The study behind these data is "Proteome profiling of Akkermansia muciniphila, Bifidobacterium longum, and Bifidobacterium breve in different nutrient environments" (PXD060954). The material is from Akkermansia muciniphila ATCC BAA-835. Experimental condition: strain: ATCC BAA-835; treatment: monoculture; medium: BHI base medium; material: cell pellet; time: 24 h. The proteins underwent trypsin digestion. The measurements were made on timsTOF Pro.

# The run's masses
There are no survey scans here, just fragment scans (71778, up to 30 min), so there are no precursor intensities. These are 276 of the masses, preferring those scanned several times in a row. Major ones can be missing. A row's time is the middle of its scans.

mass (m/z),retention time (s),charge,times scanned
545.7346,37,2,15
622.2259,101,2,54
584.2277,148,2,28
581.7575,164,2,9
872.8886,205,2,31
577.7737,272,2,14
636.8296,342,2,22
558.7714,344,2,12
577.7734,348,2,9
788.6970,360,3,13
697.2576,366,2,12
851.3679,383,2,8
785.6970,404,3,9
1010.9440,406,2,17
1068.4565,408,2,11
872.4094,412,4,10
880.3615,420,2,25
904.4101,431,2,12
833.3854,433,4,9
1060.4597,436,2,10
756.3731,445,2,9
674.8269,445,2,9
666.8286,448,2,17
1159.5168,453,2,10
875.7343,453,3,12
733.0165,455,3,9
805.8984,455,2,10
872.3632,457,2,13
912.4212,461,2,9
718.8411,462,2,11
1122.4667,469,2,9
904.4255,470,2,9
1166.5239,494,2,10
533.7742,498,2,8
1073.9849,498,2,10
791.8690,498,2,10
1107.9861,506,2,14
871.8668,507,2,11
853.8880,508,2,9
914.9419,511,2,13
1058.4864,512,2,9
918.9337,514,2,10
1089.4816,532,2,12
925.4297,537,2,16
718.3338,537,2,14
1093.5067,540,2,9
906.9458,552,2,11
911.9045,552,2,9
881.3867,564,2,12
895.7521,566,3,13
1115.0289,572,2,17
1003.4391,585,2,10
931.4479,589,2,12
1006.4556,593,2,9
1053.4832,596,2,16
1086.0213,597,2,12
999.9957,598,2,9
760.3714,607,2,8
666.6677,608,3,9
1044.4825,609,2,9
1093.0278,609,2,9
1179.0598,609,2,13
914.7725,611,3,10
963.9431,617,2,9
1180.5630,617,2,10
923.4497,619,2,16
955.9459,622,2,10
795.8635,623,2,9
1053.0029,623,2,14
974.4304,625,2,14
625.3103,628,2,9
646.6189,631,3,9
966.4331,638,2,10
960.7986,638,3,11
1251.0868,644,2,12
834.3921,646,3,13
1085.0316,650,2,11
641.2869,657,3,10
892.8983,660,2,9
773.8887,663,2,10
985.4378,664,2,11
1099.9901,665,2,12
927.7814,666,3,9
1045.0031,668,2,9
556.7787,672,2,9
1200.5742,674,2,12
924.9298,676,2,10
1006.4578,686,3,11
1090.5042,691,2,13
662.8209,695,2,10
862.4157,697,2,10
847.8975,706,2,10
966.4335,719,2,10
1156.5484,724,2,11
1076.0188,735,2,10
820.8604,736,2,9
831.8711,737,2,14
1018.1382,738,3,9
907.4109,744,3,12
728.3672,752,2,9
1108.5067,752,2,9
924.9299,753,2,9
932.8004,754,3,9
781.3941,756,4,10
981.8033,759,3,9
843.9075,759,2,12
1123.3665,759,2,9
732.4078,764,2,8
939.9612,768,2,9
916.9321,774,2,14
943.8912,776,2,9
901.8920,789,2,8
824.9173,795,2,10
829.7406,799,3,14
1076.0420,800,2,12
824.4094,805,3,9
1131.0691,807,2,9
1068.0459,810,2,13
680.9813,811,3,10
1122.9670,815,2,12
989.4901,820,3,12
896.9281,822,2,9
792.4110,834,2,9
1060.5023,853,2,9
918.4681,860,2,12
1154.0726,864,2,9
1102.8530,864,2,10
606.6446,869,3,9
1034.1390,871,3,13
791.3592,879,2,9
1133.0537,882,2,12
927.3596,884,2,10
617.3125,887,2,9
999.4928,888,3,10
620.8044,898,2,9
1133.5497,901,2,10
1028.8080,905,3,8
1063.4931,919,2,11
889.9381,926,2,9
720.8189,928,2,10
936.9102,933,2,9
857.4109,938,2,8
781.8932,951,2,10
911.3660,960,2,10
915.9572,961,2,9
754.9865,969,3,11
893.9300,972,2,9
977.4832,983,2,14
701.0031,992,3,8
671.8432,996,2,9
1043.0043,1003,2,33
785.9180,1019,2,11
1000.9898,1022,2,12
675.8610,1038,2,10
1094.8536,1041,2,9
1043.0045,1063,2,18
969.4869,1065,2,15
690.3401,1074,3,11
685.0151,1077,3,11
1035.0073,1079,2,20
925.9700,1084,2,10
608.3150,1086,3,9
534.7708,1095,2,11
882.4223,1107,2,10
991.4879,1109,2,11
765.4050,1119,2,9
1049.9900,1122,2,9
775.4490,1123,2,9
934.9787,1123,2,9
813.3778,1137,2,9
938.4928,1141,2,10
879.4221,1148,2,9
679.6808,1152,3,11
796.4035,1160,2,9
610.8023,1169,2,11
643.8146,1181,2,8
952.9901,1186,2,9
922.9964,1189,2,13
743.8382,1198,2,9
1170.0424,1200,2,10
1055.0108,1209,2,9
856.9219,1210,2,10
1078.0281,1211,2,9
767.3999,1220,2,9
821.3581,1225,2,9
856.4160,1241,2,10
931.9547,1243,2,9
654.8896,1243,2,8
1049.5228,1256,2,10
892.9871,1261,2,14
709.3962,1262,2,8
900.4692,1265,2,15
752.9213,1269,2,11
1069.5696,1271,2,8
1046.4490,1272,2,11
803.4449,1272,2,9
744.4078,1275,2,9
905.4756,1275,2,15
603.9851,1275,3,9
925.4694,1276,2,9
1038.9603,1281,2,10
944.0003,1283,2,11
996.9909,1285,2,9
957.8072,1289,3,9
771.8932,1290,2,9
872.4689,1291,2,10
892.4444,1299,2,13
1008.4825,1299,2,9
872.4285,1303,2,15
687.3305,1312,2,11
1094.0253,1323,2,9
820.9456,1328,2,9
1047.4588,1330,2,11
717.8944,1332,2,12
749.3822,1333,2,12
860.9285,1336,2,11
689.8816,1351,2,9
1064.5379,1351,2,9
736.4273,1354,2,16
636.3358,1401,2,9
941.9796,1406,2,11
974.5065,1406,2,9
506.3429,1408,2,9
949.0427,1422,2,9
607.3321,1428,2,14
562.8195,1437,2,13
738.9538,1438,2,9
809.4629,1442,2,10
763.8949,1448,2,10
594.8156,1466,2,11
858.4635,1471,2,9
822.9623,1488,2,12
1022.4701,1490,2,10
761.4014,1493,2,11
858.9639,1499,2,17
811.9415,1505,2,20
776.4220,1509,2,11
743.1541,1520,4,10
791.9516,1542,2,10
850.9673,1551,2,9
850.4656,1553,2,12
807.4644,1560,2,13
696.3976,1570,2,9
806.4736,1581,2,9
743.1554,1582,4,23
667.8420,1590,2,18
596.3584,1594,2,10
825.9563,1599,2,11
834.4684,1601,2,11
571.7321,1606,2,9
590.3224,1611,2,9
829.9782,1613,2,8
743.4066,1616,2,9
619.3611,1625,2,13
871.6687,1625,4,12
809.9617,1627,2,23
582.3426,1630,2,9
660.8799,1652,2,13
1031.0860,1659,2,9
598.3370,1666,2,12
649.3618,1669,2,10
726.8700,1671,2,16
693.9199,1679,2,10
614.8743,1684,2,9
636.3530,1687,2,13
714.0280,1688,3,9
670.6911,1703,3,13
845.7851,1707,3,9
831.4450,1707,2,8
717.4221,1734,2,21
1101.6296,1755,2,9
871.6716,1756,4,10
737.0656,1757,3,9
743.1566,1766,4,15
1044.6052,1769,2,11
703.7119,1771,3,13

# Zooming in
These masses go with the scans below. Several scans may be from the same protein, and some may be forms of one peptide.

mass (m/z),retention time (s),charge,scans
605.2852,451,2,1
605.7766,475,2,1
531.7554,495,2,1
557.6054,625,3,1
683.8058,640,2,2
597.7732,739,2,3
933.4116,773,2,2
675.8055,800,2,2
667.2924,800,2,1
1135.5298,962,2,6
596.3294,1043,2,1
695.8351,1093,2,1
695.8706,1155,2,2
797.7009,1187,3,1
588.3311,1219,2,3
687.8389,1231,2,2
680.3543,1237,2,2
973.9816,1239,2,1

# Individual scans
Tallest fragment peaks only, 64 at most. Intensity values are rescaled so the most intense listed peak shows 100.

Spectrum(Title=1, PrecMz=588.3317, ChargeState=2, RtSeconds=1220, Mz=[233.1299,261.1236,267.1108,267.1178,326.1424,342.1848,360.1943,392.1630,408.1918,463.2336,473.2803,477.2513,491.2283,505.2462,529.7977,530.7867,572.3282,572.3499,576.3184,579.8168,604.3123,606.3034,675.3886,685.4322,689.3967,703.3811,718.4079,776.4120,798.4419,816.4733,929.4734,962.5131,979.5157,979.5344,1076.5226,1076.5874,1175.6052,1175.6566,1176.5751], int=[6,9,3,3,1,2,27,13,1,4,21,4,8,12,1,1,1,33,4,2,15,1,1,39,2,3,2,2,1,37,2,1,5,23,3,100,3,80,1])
Assigned peaks:
1076.5874 y9
1175.6566 precursor
685.4322 y6
572.3499 y5
360.1943 b3
979.5344 y8
473.2803 y4
604.3123 b5
392.1630 internal PYM
505.2462 internal PYML
261.1236 internal PY
491.2283 b4
576.3184 a5
463.2336 a4
703.3811 b6
342.1848 y3-H2O
579.8168 precursor-NH3++
962.5131 y8-NH3
675.3886 a6
408.1918 internal YML
Assignment: VPYMLVLGQR
How sure: firm, 99%

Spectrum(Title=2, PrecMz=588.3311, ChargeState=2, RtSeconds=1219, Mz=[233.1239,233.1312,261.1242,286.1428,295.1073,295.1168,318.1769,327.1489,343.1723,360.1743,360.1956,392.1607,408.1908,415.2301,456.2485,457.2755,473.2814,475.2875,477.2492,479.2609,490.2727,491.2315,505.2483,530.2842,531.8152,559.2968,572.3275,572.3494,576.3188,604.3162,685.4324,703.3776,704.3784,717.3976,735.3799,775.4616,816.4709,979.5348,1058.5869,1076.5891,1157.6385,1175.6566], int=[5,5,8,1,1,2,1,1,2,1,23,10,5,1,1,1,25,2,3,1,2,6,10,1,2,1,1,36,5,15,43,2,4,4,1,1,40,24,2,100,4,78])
The same precursor as scan 1 and at about the same time. Recurring here: scan 1's b4, b5, b6, y4, y5, y6, y8 and y9.
Assigned peaks:
1076.5891 y9
1175.6566 precursor
685.4324 y6
816.4709 b7
572.3494 y5
473.2814 y4
979.5348 y8
360.1956 b3
604.3162 b5
392.1607 internal PYM
505.2483 internal PYML
261.1242 internal PY
491.2315 b4
576.3188 a5
408.1908 internal YML
717.3976 internal PYMLVL
490.2727 y8++
703.3776 b6
343.1723 y3-NH3
530.2842 y9-NH3++
Assignment: VPYMLVLGQR
How sure: firm, 99%

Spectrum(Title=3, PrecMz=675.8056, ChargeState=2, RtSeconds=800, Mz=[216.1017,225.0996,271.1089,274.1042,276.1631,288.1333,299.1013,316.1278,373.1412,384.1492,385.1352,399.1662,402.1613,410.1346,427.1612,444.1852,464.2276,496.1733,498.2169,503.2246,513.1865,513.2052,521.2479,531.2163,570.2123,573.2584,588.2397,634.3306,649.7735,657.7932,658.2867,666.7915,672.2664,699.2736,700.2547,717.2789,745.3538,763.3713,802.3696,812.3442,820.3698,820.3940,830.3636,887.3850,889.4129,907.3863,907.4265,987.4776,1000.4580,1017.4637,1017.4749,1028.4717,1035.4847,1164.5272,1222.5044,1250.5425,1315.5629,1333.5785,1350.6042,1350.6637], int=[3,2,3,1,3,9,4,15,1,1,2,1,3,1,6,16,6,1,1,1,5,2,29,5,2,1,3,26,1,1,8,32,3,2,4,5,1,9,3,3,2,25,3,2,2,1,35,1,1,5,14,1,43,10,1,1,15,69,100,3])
Assigned peaks:
1350.6042 precursor
1035.4847 y10
907.4265 y9
521.2479 y5
634.3306 y6
820.3940 y8
444.1852 b3
316.1278 b2
1017.4749 y10-H2O
1164.5272 y11
288.1333 a2
763.3713 y7
427.1612 b3-NH3
464.2276 y4
717.2789 b6
531.2163 b4
700.2547 b6-NH3
830.3636 b7
276.1631 y2
588.2397 b5
402.1613 internal EQSG
802.3696 a7
889.4129 y9-H2O
887.3850 b8
513.2052 b4-H2O
699.2736 b6-H2O
503.2246 a4
274.1042 internal SGE
Assignment: WEQSGELGGMTR
How sure: firm, 99%

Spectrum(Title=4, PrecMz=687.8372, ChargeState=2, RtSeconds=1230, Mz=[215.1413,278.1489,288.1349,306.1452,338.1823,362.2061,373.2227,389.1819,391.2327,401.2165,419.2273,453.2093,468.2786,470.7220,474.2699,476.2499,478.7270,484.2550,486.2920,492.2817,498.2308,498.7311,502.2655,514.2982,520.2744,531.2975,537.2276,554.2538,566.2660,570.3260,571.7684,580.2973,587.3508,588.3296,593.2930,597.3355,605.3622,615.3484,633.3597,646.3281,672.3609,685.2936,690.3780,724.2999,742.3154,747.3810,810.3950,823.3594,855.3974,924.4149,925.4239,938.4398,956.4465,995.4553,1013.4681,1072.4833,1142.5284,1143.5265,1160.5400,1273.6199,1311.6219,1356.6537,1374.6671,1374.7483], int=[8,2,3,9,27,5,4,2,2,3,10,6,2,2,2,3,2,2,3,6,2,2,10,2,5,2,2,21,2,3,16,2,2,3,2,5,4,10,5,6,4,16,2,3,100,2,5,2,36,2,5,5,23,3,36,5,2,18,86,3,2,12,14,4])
Assigned peaks:
742.3154 y6
1160.5400 y10
855.3974 y7
1013.4681 y9
338.1823 y2
956.4465 y8
554.2538 y4
685.2936 y5
571.7684 y10-H2O++
1374.6671 precursor
615.3484 b6-H2O
502.2655 b5-H2O
419.2273 b4
306.1452 internal FGT
215.1413 b2
453.2093 y3
492.2817 a5
520.2744 b5
633.3597 b6
362.2061 b3
938.4398 y8-H2O
605.3622 a6
1273.6199 y11
288.1349 internal FGT-H2O
401.2165 b4-H2O
995.4553 y9-H2O
724.2999 y6-H2O
1142.5284 y10-H2O
478.7270 y8++
391.2327 a4
498.7311 y9-H2O++ isotope
537.2276 y4-NH3
498.2308 y9-H2O++
690.3780 b7
Assignment: TIFGTLGMTDYR
How sure: firm, 99%

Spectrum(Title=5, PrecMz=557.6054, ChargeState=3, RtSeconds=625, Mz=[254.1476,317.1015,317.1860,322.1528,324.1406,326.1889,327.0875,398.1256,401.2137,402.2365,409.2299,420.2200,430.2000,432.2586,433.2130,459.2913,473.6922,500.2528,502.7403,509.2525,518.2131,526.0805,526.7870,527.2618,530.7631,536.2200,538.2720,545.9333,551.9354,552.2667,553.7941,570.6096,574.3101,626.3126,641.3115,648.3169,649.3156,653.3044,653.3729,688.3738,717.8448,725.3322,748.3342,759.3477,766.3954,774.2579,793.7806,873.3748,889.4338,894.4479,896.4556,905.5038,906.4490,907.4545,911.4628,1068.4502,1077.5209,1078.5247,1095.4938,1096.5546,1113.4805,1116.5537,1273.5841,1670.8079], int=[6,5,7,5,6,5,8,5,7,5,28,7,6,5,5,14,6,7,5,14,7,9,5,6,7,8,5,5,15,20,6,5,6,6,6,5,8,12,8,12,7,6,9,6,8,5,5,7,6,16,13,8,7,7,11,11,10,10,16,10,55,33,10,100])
Assigned peaks:
1670.8079 precursor
409.2299 y3
552.2667 precursor-NH3+++ isotope
894.4479 y8
551.9354 precursor-NH3+++
766.3954 y6
759.3477 b6-H2O
326.1889 y5++
648.3169 y11++
Assignment: FDLHYTGADNKPHR
How sure: good, 85%

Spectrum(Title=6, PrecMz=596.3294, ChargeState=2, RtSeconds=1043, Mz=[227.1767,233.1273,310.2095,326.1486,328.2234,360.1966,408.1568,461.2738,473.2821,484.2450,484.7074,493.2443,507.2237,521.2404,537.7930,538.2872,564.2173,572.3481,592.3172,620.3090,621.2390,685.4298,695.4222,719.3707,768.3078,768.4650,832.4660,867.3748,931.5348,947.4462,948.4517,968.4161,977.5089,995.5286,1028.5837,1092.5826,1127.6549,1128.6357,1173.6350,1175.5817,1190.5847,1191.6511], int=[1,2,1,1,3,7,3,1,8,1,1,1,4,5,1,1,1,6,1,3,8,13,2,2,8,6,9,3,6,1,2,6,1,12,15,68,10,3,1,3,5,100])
Compared with scan 1, the neutral mass is about 16.00 Da heavier. Recurring here: scan 1's b3, y4, y5 and y6. Moved by the same mass: that scan's b4 to 507.2237, b5 to 620.3090, b6 to 719.3707, y8 to 995.5286, y9 to 1092.5826.
Assigned peaks:
1191.6511 precursor
1092.5826 y9
1028.5837 y9-CH4SO
685.4298 y6
995.5286 y8
832.4660 b7
473.2821 y4
360.1966 b3
931.5348 y8-CH4SO
572.3481 y5
768.4650 y7-CH4SO
521.2404 internal PYM(+15.99)L
507.2237 b4
620.3090 b5
408.1568 internal PYM(+15.99)
719.3707 b6
592.3172 a5
538.2872 y9-NH3++
Assignment: VPYM(+15.99)LVLGQR
How sure: firm, 99%

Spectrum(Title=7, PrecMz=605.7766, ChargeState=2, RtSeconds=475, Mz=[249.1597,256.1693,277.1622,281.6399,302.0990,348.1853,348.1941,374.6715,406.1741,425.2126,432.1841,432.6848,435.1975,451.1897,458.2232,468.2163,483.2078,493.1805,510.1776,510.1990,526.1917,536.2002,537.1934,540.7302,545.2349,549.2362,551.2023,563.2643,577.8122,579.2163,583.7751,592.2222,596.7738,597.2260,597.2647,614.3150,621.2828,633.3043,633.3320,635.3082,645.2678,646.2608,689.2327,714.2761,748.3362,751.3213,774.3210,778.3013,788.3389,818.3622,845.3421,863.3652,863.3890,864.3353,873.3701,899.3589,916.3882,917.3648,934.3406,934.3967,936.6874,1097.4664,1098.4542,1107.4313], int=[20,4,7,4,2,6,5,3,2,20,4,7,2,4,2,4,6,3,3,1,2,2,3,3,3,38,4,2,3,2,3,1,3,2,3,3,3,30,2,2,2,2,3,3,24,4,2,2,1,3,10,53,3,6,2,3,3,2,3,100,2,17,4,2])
Assigned peaks:
934.3967 y8
863.3652 y7
549.2362 y9++
633.3043 y5
748.3362 y6
425.2126 y3
249.1597 a2
1097.4664 y9
845.3421 y7-H2O
348.1941 b3
432.1841 y7++
597.2647 precursor-NH3++
596.7738 precursor-H2O++
916.3882 y8-H2O
540.7302 y9-NH3++
374.6715 y6++
917.3648 y8-NH3
873.3701 b8
302.0990 internal AN(+0.98)D
Assignment: IYAN(+0.98)DAHSYR
How sure: firm, 99%

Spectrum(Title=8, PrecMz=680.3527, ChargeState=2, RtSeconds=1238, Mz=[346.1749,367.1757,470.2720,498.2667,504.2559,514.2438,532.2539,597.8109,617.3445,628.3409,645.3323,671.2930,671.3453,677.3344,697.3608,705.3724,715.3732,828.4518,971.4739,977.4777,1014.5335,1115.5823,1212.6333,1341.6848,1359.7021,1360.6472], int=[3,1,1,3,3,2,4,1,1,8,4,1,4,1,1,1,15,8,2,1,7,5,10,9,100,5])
Assigned peaks:
1359.7021 precursor
715.3732 y6
1212.6333 y10
628.3409 y5
828.4518 y7
1014.5335 y8
1115.5823 y9
532.2539 b4
645.3323 b5
671.3453 precursor-H2O++
346.1749 b3
498.2667 internal PTWL
504.2559 a4
514.2438 b4-H2O
617.3445 a5
597.8109 y10-H2O++
697.3608 y6-H2O
Assignment: FPTWLSPEQVR
How sure: firm, 99%

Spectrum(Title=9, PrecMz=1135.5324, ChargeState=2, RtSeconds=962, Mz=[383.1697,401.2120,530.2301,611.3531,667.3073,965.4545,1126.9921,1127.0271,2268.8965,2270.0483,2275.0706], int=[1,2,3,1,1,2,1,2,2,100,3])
Assigned peaks:
2270.0483 precursor
530.2301 b5
1127.0271 precursor-NH3++
401.2120 y3
611.3531 y5
383.1697 b4
Assignment: TSGHFPYYQESQYAPIPER
How sure: tentative, 60%

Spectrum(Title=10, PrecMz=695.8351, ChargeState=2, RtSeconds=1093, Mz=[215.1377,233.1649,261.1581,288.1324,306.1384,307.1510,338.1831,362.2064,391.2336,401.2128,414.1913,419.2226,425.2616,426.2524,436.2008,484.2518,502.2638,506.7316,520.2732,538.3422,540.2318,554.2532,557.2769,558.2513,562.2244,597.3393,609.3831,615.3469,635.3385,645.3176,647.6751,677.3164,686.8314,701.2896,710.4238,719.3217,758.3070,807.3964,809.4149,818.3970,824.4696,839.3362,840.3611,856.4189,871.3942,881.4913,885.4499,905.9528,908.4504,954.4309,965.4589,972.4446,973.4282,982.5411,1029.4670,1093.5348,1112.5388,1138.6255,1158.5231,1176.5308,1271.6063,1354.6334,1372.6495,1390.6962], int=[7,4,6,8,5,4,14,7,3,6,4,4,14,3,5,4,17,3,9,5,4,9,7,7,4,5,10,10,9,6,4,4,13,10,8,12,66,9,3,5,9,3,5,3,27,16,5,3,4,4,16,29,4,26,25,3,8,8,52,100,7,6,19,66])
Relative to scan 4, this peptide measures about 16.00 Da heavier. Shared peaks include that scan's b2, b3, b4, b5, y2 and y4. Moved by the same mass: that scan's y5 to 701.2896, y6 to 758.3070, y7 to 871.3942, y8 to 972.4446, y9 to 1029.4670.
Assigned peaks:
1176.5308 y10
758.3070 y6
1158.5231 y10-H2O
972.4446 y8
871.3942 y7
1029.4670 y9
502.2638 b5-H2O
965.4589 y9-CH4SO
338.1831 y2
686.8314 precursor-H2O++
701.2896 y5
615.3469 b6-H2O
520.2732 b5
807.3964 y7-CH4SO
554.2532 y4
1112.5388 y10-CH4SO
362.2064 b3
215.1377 b2
1271.6063 y11-H2O
645.3176 y11++
401.2128 b4-H2O
261.1581 internal IF
436.2008 y7++
233.1649 internal IF-CO
419.2226 b4
954.4309 y8-H2O
391.2336 a4
Assignment: TIFGTLGM(+15.99)TDYR
How sure: firm, 99%

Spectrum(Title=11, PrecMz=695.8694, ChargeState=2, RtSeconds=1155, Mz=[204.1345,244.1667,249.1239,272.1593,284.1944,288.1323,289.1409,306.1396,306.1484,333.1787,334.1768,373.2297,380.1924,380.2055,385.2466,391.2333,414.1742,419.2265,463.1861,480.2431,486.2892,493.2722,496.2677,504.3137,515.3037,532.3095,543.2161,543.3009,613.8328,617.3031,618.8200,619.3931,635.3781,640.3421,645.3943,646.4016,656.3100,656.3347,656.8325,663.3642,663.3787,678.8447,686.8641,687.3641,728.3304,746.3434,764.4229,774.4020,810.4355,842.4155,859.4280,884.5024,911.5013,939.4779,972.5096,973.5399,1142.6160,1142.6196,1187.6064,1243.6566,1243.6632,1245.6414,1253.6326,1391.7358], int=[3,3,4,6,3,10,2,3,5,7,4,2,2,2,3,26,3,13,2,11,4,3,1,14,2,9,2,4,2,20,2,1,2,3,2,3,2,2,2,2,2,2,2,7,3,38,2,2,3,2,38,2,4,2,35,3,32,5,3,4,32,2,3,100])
Assigned peaks:
859.4280 y7
746.3434 y6
972.5096 y8
1243.6632 y11
391.2333 a4
617.3031 y5
504.3137 a5
419.2265 b4
480.2431 y4
288.1323 b3-H2O
532.3095 b5
333.1787 y3
687.3641 precursor-NH3++
272.1593 internal TGL
1142.6196 y10
306.1484 b3
911.5013 b8
249.1239 b2
543.3009 y9++
728.3304 y6-H2O
1187.6064 b10
493.2722 internal LIEH
414.1742 internal EHF
284.1944 internal GLL
204.1345 y2
686.8641 precursor-H2O++
543.2161 internal EHFE
380.1924 internal IEH
645.3943 b6
Assignment: FTGLLIEHFEGK
How sure: firm, 99%

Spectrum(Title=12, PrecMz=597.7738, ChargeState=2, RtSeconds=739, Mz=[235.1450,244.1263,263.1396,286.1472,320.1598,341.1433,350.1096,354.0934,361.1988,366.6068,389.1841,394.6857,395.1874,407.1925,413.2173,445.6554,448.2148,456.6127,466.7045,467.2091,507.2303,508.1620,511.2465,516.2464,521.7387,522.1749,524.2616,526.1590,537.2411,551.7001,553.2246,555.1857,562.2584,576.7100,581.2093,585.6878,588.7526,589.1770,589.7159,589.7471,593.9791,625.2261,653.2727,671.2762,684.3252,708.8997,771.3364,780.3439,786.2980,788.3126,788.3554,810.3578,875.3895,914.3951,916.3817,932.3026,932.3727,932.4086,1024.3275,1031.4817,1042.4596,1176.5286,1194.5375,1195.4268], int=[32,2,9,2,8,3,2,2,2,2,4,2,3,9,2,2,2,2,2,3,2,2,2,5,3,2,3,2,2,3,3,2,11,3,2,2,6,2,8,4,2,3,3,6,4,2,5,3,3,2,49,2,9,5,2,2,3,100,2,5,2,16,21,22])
Assigned peaks:
932.4086 y8
788.3554 y6
235.1450 a2
1194.5375 precursor
562.2584 y4
263.1396 b2
407.1925 b4
875.3895 y7
320.1598 b3
516.2464 y9++
914.3951 y8-H2O
1031.4817 y9
771.3364 y6-NH3
389.1841 b4-H2O
341.1433 internal PEN
507.2303 y9-H2O++
916.3817 b8-NH3
244.1263 y2-H2O
394.6857 y6++
448.2148 y3
466.7045 y8++
Assignment: YVGSPENWDK
How sure: firm, 99%

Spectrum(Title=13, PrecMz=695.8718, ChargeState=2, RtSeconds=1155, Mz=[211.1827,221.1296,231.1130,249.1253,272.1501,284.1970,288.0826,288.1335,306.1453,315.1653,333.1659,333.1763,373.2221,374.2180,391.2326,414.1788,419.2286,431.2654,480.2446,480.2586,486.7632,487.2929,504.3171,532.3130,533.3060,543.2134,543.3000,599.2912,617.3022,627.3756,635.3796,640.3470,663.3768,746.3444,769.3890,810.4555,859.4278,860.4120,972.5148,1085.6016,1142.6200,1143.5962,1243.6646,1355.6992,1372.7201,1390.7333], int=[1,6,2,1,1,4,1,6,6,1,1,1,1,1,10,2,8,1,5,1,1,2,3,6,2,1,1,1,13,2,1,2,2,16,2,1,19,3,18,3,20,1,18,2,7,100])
Same precursor as scan 11 and at about the same time. Recurring here: that scan's y4, y5, y6, y7, y8, y9++, y10 and y11.
Assigned peaks:
1390.7333 precursor
1142.6200 y10
859.4278 y7
1243.6646 y11
972.5148 y8
746.3444 y6
617.3022 y5
391.2326 a4
419.2286 b4
288.1335 b3-H2O
532.3130 b5
306.1453 b3
221.1296 a2
480.2446 y4
284.1970 internal GLL
504.3171 a5
1085.6016 y9
231.1130 b2-H2O
414.1788 internal EHF
543.3000 y9++
333.1763 y3
249.1253 b2
315.1653 y3-H2O
599.2912 y5-H2O
486.7632 y8++
Assignment: FTGLLIEHFEGK
How sure: firm, 99%

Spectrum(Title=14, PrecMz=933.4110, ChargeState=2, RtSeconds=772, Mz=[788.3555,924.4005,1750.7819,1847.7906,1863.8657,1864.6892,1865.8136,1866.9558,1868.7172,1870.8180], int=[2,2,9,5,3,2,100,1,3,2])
Assigned peaks:
1865.8136 precursor
1750.7819 y15
788.3555 y6
924.4005 precursor-H2O++
Assignment: DPESDKYVGSPENWDK
How sure: tentative, 60%

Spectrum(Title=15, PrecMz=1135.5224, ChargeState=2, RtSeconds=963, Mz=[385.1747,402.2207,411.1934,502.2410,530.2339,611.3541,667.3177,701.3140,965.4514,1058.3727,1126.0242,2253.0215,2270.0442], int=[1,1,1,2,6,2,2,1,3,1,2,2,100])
Assigned peaks:
2270.0442 precursor
530.2339 b5
502.2410 a5
611.3541 y5
Assignment: TSGHFPYYQESQYAPIPER
How sure: tentative, 60%

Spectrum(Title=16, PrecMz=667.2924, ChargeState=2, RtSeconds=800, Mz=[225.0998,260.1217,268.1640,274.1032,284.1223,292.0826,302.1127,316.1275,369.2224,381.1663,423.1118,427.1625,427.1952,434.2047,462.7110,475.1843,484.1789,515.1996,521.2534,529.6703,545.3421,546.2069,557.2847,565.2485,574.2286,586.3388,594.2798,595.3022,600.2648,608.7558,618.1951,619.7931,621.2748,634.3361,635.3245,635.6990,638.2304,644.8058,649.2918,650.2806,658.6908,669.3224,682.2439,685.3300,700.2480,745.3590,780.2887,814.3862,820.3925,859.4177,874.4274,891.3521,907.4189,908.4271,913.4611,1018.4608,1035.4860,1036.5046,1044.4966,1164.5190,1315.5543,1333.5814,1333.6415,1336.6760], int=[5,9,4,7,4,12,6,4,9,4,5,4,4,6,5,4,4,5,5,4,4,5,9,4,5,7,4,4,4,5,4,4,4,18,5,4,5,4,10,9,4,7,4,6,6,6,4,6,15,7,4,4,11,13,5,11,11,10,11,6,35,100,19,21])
Assigned peaks:
1333.5814 precursor
634.3361 y6
820.3925 y8
1018.4608 y10
907.4189 y9
745.3590 y7-H2O
700.2480 b6
521.2534 y5
427.1625 b3
565.2485 y11-H2O++
316.1275 b2
682.2439 b6-H2O
Assignment: WEQ(-17.03)SGELGGMTR
How sure: speculative, 30%

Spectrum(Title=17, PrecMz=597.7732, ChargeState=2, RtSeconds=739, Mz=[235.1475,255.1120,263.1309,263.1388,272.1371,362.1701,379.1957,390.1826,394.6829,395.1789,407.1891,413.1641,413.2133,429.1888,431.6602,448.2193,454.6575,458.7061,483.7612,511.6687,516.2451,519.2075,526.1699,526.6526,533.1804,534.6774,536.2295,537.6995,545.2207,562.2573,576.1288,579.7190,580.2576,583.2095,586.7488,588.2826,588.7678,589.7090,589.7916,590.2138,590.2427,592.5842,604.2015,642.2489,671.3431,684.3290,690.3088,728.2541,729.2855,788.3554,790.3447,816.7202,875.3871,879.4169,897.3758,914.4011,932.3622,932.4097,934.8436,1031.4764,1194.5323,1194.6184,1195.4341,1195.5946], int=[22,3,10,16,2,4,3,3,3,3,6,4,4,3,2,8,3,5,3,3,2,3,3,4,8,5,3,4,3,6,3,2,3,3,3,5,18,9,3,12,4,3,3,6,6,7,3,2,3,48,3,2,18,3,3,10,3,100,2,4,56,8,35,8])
The same precursor as scan 12 and at about the same time. Recurring here: that scan's y3, y4, y6, y6++, y7, y8, y9 and y9++.
Assigned peaks:
932.4097 y8
1194.5323 precursor
788.3554 y6
235.1475 a2
588.7678 precursor-H2O++
875.3871 y7
263.1388 b2
914.4011 y8-H2O
448.2193 y3
562.2573 y4
642.2489 internal PENWD
407.1891 b4
1031.4764 y9
379.1957 a4
394.6829 y6++
429.1888 y7-H2O++
516.2451 y9++
Assignment: YVGSPENWDK
How sure: firm, 99%

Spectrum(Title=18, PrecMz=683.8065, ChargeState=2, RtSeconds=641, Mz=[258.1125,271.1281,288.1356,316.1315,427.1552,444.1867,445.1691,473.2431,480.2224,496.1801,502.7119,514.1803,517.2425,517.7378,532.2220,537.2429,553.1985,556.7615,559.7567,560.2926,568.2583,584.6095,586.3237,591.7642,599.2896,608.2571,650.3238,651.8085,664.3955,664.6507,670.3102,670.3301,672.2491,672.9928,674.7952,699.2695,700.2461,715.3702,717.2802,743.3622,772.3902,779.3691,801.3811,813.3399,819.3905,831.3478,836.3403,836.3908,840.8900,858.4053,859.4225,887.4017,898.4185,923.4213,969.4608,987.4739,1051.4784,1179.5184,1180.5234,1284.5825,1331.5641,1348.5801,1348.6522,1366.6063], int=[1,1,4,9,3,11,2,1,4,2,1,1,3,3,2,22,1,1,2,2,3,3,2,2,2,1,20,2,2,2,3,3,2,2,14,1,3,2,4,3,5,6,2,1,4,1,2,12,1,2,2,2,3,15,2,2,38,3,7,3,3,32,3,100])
Against scan 3, the neutral mass is about 16.00 Da heavier. Shared peaks include scan 3's b2, b3 and b6. Moved by the same mass: scan 3's y4 to 480.2224, y5 to 537.2429, y6 to 650.3238, y7 to 779.3691, y8 to 836.3908.
Assigned peaks:
1366.6063 precursor
1051.4784 y10
537.2429 y5
650.3238 y6
923.4213 y9
674.7952 precursor-H2O++
836.3908 y8
444.1867 b3
316.1315 b2
1180.5234 y11
779.3691 y7
772.3902 y8-CH4SO
717.2802 b6
480.2224 y4
288.1356 a2
517.2425 y10-H2O++
427.1552 b3-NH3
859.4225 y9-CH4SO
715.3702 y7-CH4SO
651.8085 precursor-CH4SO++
699.2695 b6-H2O
473.2431 y5-CH4SO
813.3399 b7-NH3
Assignment: WEQSGELGGM(+15.99)TR
How sure: firm, 99%

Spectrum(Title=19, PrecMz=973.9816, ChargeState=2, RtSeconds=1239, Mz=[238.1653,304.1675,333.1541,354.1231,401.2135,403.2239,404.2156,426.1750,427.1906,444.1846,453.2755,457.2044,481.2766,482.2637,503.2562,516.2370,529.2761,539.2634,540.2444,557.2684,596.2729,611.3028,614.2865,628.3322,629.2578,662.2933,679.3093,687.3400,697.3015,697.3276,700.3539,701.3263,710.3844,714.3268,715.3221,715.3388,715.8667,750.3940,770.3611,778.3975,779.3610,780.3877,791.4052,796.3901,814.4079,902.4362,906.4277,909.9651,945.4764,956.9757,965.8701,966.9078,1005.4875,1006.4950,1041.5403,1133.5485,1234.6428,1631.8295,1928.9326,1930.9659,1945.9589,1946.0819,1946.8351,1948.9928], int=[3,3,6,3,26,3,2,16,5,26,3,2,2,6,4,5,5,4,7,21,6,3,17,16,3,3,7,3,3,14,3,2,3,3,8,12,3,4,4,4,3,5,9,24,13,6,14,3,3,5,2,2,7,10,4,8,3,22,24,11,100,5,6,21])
Assigned peaks:
444.1846 b3
401.2135 y3
796.3901 b7-H2O
1631.8295 y14
557.2684 b4
614.2865 b5
628.3322 y5
426.1750 b3-H2O
906.4277 y7
697.3276 b6-H2O
814.4079 b7
715.3388 b6
791.4052 y6
1133.5485 y9
540.2444 b4-NH3
1005.4875 y8
596.2729 b5-H2O
529.2761 a4
539.2634 b4-H2O
503.2562 y8++
1041.5403 b9
687.3400 y12-NH3++
304.1675 y2
611.3028 y5-NH3
Assignment: EWQLGTVQVDYNLPER
How sure: firm, 99%

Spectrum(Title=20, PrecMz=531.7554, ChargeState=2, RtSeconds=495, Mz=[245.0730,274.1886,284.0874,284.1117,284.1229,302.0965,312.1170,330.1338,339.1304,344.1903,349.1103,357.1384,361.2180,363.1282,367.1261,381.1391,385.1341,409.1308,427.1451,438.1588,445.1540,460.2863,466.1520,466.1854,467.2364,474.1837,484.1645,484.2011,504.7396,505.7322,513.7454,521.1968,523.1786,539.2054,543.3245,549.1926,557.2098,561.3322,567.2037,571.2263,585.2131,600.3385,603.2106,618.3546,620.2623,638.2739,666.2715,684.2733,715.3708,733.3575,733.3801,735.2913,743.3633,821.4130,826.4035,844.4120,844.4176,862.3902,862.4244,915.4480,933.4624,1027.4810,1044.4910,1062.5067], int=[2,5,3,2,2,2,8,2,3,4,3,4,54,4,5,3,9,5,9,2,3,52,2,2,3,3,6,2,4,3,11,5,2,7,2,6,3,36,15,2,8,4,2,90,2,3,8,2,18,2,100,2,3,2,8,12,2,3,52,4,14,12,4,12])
Assigned peaks:
733.3801 y7
618.3546 y6
361.2180 y3
862.4244 y8
460.2863 y4
561.3322 y5
715.3708 y7-H2O
933.4624 y9
1062.5067 precursor
427.1451 b4-H2O
312.1170 b3-H2O
585.2131 b6-H2O
484.1645 b5-H2O
274.1886 y2
600.3385 y6-H2O
344.1903 y3-NH3
915.4480 y9-H2O
284.0874 internal EDG-H2O
445.1540 b4
467.2364 y9++
684.2733 b7-H2O
330.1338 b3
543.3245 y5-H2O
844.4176 y8-H2O
302.0965 internal EDG
Assignment: EAEDGTVSVR
How sure: firm, 99%

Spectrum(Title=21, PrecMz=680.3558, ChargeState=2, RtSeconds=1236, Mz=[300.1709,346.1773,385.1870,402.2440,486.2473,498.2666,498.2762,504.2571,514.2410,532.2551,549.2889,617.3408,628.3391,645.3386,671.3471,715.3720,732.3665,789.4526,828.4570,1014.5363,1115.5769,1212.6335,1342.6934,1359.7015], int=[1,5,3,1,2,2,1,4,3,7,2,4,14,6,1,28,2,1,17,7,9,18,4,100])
Same precursor as scan 8 and at about the same time. Recurring here: that scan's b4, b5, y5, y6, y7, y8, y9 and y10.
Assigned peaks:
1359.7015 precursor
715.3720 y6
1212.6335 y10
828.4570 y7
628.3391 y5
1115.5769 y9
1014.5363 y8
532.2551 b4
645.3386 b5
346.1773 b3
504.2571 a4
617.3408 a5
514.2410 b4-H2O
385.1870 internal PTW
732.3665 b6
498.2666 internal PTWL
549.2889 y9-H2O++
671.3471 precursor-H2O++
402.2440 y3
300.1709 internal WL
Assignment: FPTWLSPEQVR
How sure: firm, 99%

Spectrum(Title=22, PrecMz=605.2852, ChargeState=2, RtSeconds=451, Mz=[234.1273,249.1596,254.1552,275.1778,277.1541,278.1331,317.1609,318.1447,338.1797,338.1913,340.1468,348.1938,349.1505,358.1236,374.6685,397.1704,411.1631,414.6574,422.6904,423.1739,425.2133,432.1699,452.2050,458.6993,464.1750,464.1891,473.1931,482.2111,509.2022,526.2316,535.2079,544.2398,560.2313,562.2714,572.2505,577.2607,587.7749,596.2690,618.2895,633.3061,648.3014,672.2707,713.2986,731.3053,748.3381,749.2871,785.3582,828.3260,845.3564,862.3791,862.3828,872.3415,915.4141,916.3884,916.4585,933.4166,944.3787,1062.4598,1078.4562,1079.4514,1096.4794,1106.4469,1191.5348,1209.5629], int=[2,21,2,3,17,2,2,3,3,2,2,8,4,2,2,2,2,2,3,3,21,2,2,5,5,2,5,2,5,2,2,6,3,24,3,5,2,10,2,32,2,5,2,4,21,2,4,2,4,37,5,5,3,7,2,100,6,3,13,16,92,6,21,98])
Relative to scan 7, the neutral mass is about 0.98 Da lighter. Shared peaks include scan 7's b3, y3, y5, y6 and y6++. Shifted by that mass: that scan's y7 to 862.3791, y8 to 933.4166, y9 to 1096.4794.
Assigned peaks:
933.4166 y8
1209.5629 precursor
1096.4794 y9
862.3791 y7
633.3061 y5
562.2714 y4
249.1596 a2
425.2133 y3
748.3381 y6
277.1541 b2
1079.4514 y9-NH3
1078.4562 y9-H2O
348.1938 b3
916.3884 y8-NH3
458.6993 y8-NH3++
577.2607 b5
464.1750 internal YAND
845.3564 y7-NH3
731.3053 y6-NH3
785.3582 b7
349.1505 internal YAN
915.4141 y8-H2O
338.1797 y2
422.6904 y7-H2O++
560.2313 b5-NH3
423.1739 y7-NH3++
411.1631 internal DAHS
648.3014 b6
317.1609 y5++
374.6685 y6++
Assignment: IYANDAHSYR
How sure: firm, 99%

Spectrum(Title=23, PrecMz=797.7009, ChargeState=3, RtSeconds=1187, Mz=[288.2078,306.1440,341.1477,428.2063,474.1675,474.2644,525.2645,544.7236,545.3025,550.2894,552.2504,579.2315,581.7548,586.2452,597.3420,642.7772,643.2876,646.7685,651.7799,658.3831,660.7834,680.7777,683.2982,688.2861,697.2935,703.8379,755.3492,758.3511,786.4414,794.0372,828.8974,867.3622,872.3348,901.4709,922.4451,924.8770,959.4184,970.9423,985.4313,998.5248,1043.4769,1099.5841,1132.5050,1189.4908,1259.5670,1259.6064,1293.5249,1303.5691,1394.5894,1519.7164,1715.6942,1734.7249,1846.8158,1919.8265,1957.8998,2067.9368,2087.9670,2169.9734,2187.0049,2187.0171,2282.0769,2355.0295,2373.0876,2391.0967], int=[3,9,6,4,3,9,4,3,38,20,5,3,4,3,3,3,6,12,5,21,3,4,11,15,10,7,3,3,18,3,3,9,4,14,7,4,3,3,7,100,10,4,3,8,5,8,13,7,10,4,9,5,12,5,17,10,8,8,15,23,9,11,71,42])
Assigned peaks:
998.5248 y9
2391.0967 precursor
545.3025 y5
2187.0171 y19
658.3831 y6
550.2894 y10++
786.4414 y7
1957.8998 y17
688.2861 b12-H2O++
901.4709 y8
646.7685 b11++
1846.8158 b16
1043.4769 y18++
697.2935 b12++
2067.9368 y18-H2O
1715.6942 b15-H2O
867.3622 b15++
306.1440 b3
474.2644 y4
1259.6064 y11
2169.9734 y19-NH3
703.8379 y12++
985.4313 b9
525.2645 internal PDQLA
1099.5841 y10
474.1675 internal C(+57.02)TPD
828.8974 y14++
970.9423 y17-NH3++
1132.5050 b10
288.2078 y2
959.4184 b17++
Assignment: GFTQDDAHIFC(+57.02)TPDQLAGEIR
How sure: firm, 99%

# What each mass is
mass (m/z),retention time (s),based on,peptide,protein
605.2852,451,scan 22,IYANDAHSYR,thrS
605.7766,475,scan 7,IYAN(+0.98)DAHSYR,thrS
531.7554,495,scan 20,EAEDGTVSVR,thrS
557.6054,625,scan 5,FDLHYTGADNKPHR,thrS
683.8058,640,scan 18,WEQSGELGGM(+15.99)TR,thrS
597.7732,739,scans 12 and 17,YVGSPENWDK,thrS
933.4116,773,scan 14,DPESDKYVGSPENWDK (uncertain),"thrS, if the peptide is right"
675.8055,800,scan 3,WEQSGELGGMTR,thrS
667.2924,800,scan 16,WEQ(-17.03)SGELGGMTR (only a guess),"thrS, if the peptide is right"
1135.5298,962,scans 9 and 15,TSGHFPYYQESQYAPIPER (uncertain),"thrS, if the peptide is right"
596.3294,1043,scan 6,VPYM(+15.99)LVLGQR,thrS
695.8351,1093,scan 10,TIFGTLGM(+15.99)TDYR,thrS
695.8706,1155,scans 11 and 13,FTGLLIEHFEGK,thrS
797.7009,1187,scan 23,GFTQDDAHIFC(+57.02)TPDQLAGEIR,thrS
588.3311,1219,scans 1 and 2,VPYMLVLGQR,thrS
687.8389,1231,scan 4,TIFGTLGMTDYR,thrS
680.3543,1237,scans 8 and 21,FPTWLSPEQVR,thrS
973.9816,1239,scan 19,EWQLGTVQVDYNLPER,thrS

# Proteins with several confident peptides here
- Scans 1, 2, 3, 4, 5, 6, 7, 8, 10, 11, 12, 13, 17, 18, 19, 20, 21, 22 and 23: 11 peptides of Threonine--tRNA ligase (thrS, B2UMJ4). These scans cover residues 326-335, 350-361, 364-384, 392-403, 416-425, 466-495, 510-532 and 579-598 of its 630 residues. Scans 9, 14, 15 and 16 may belong here too.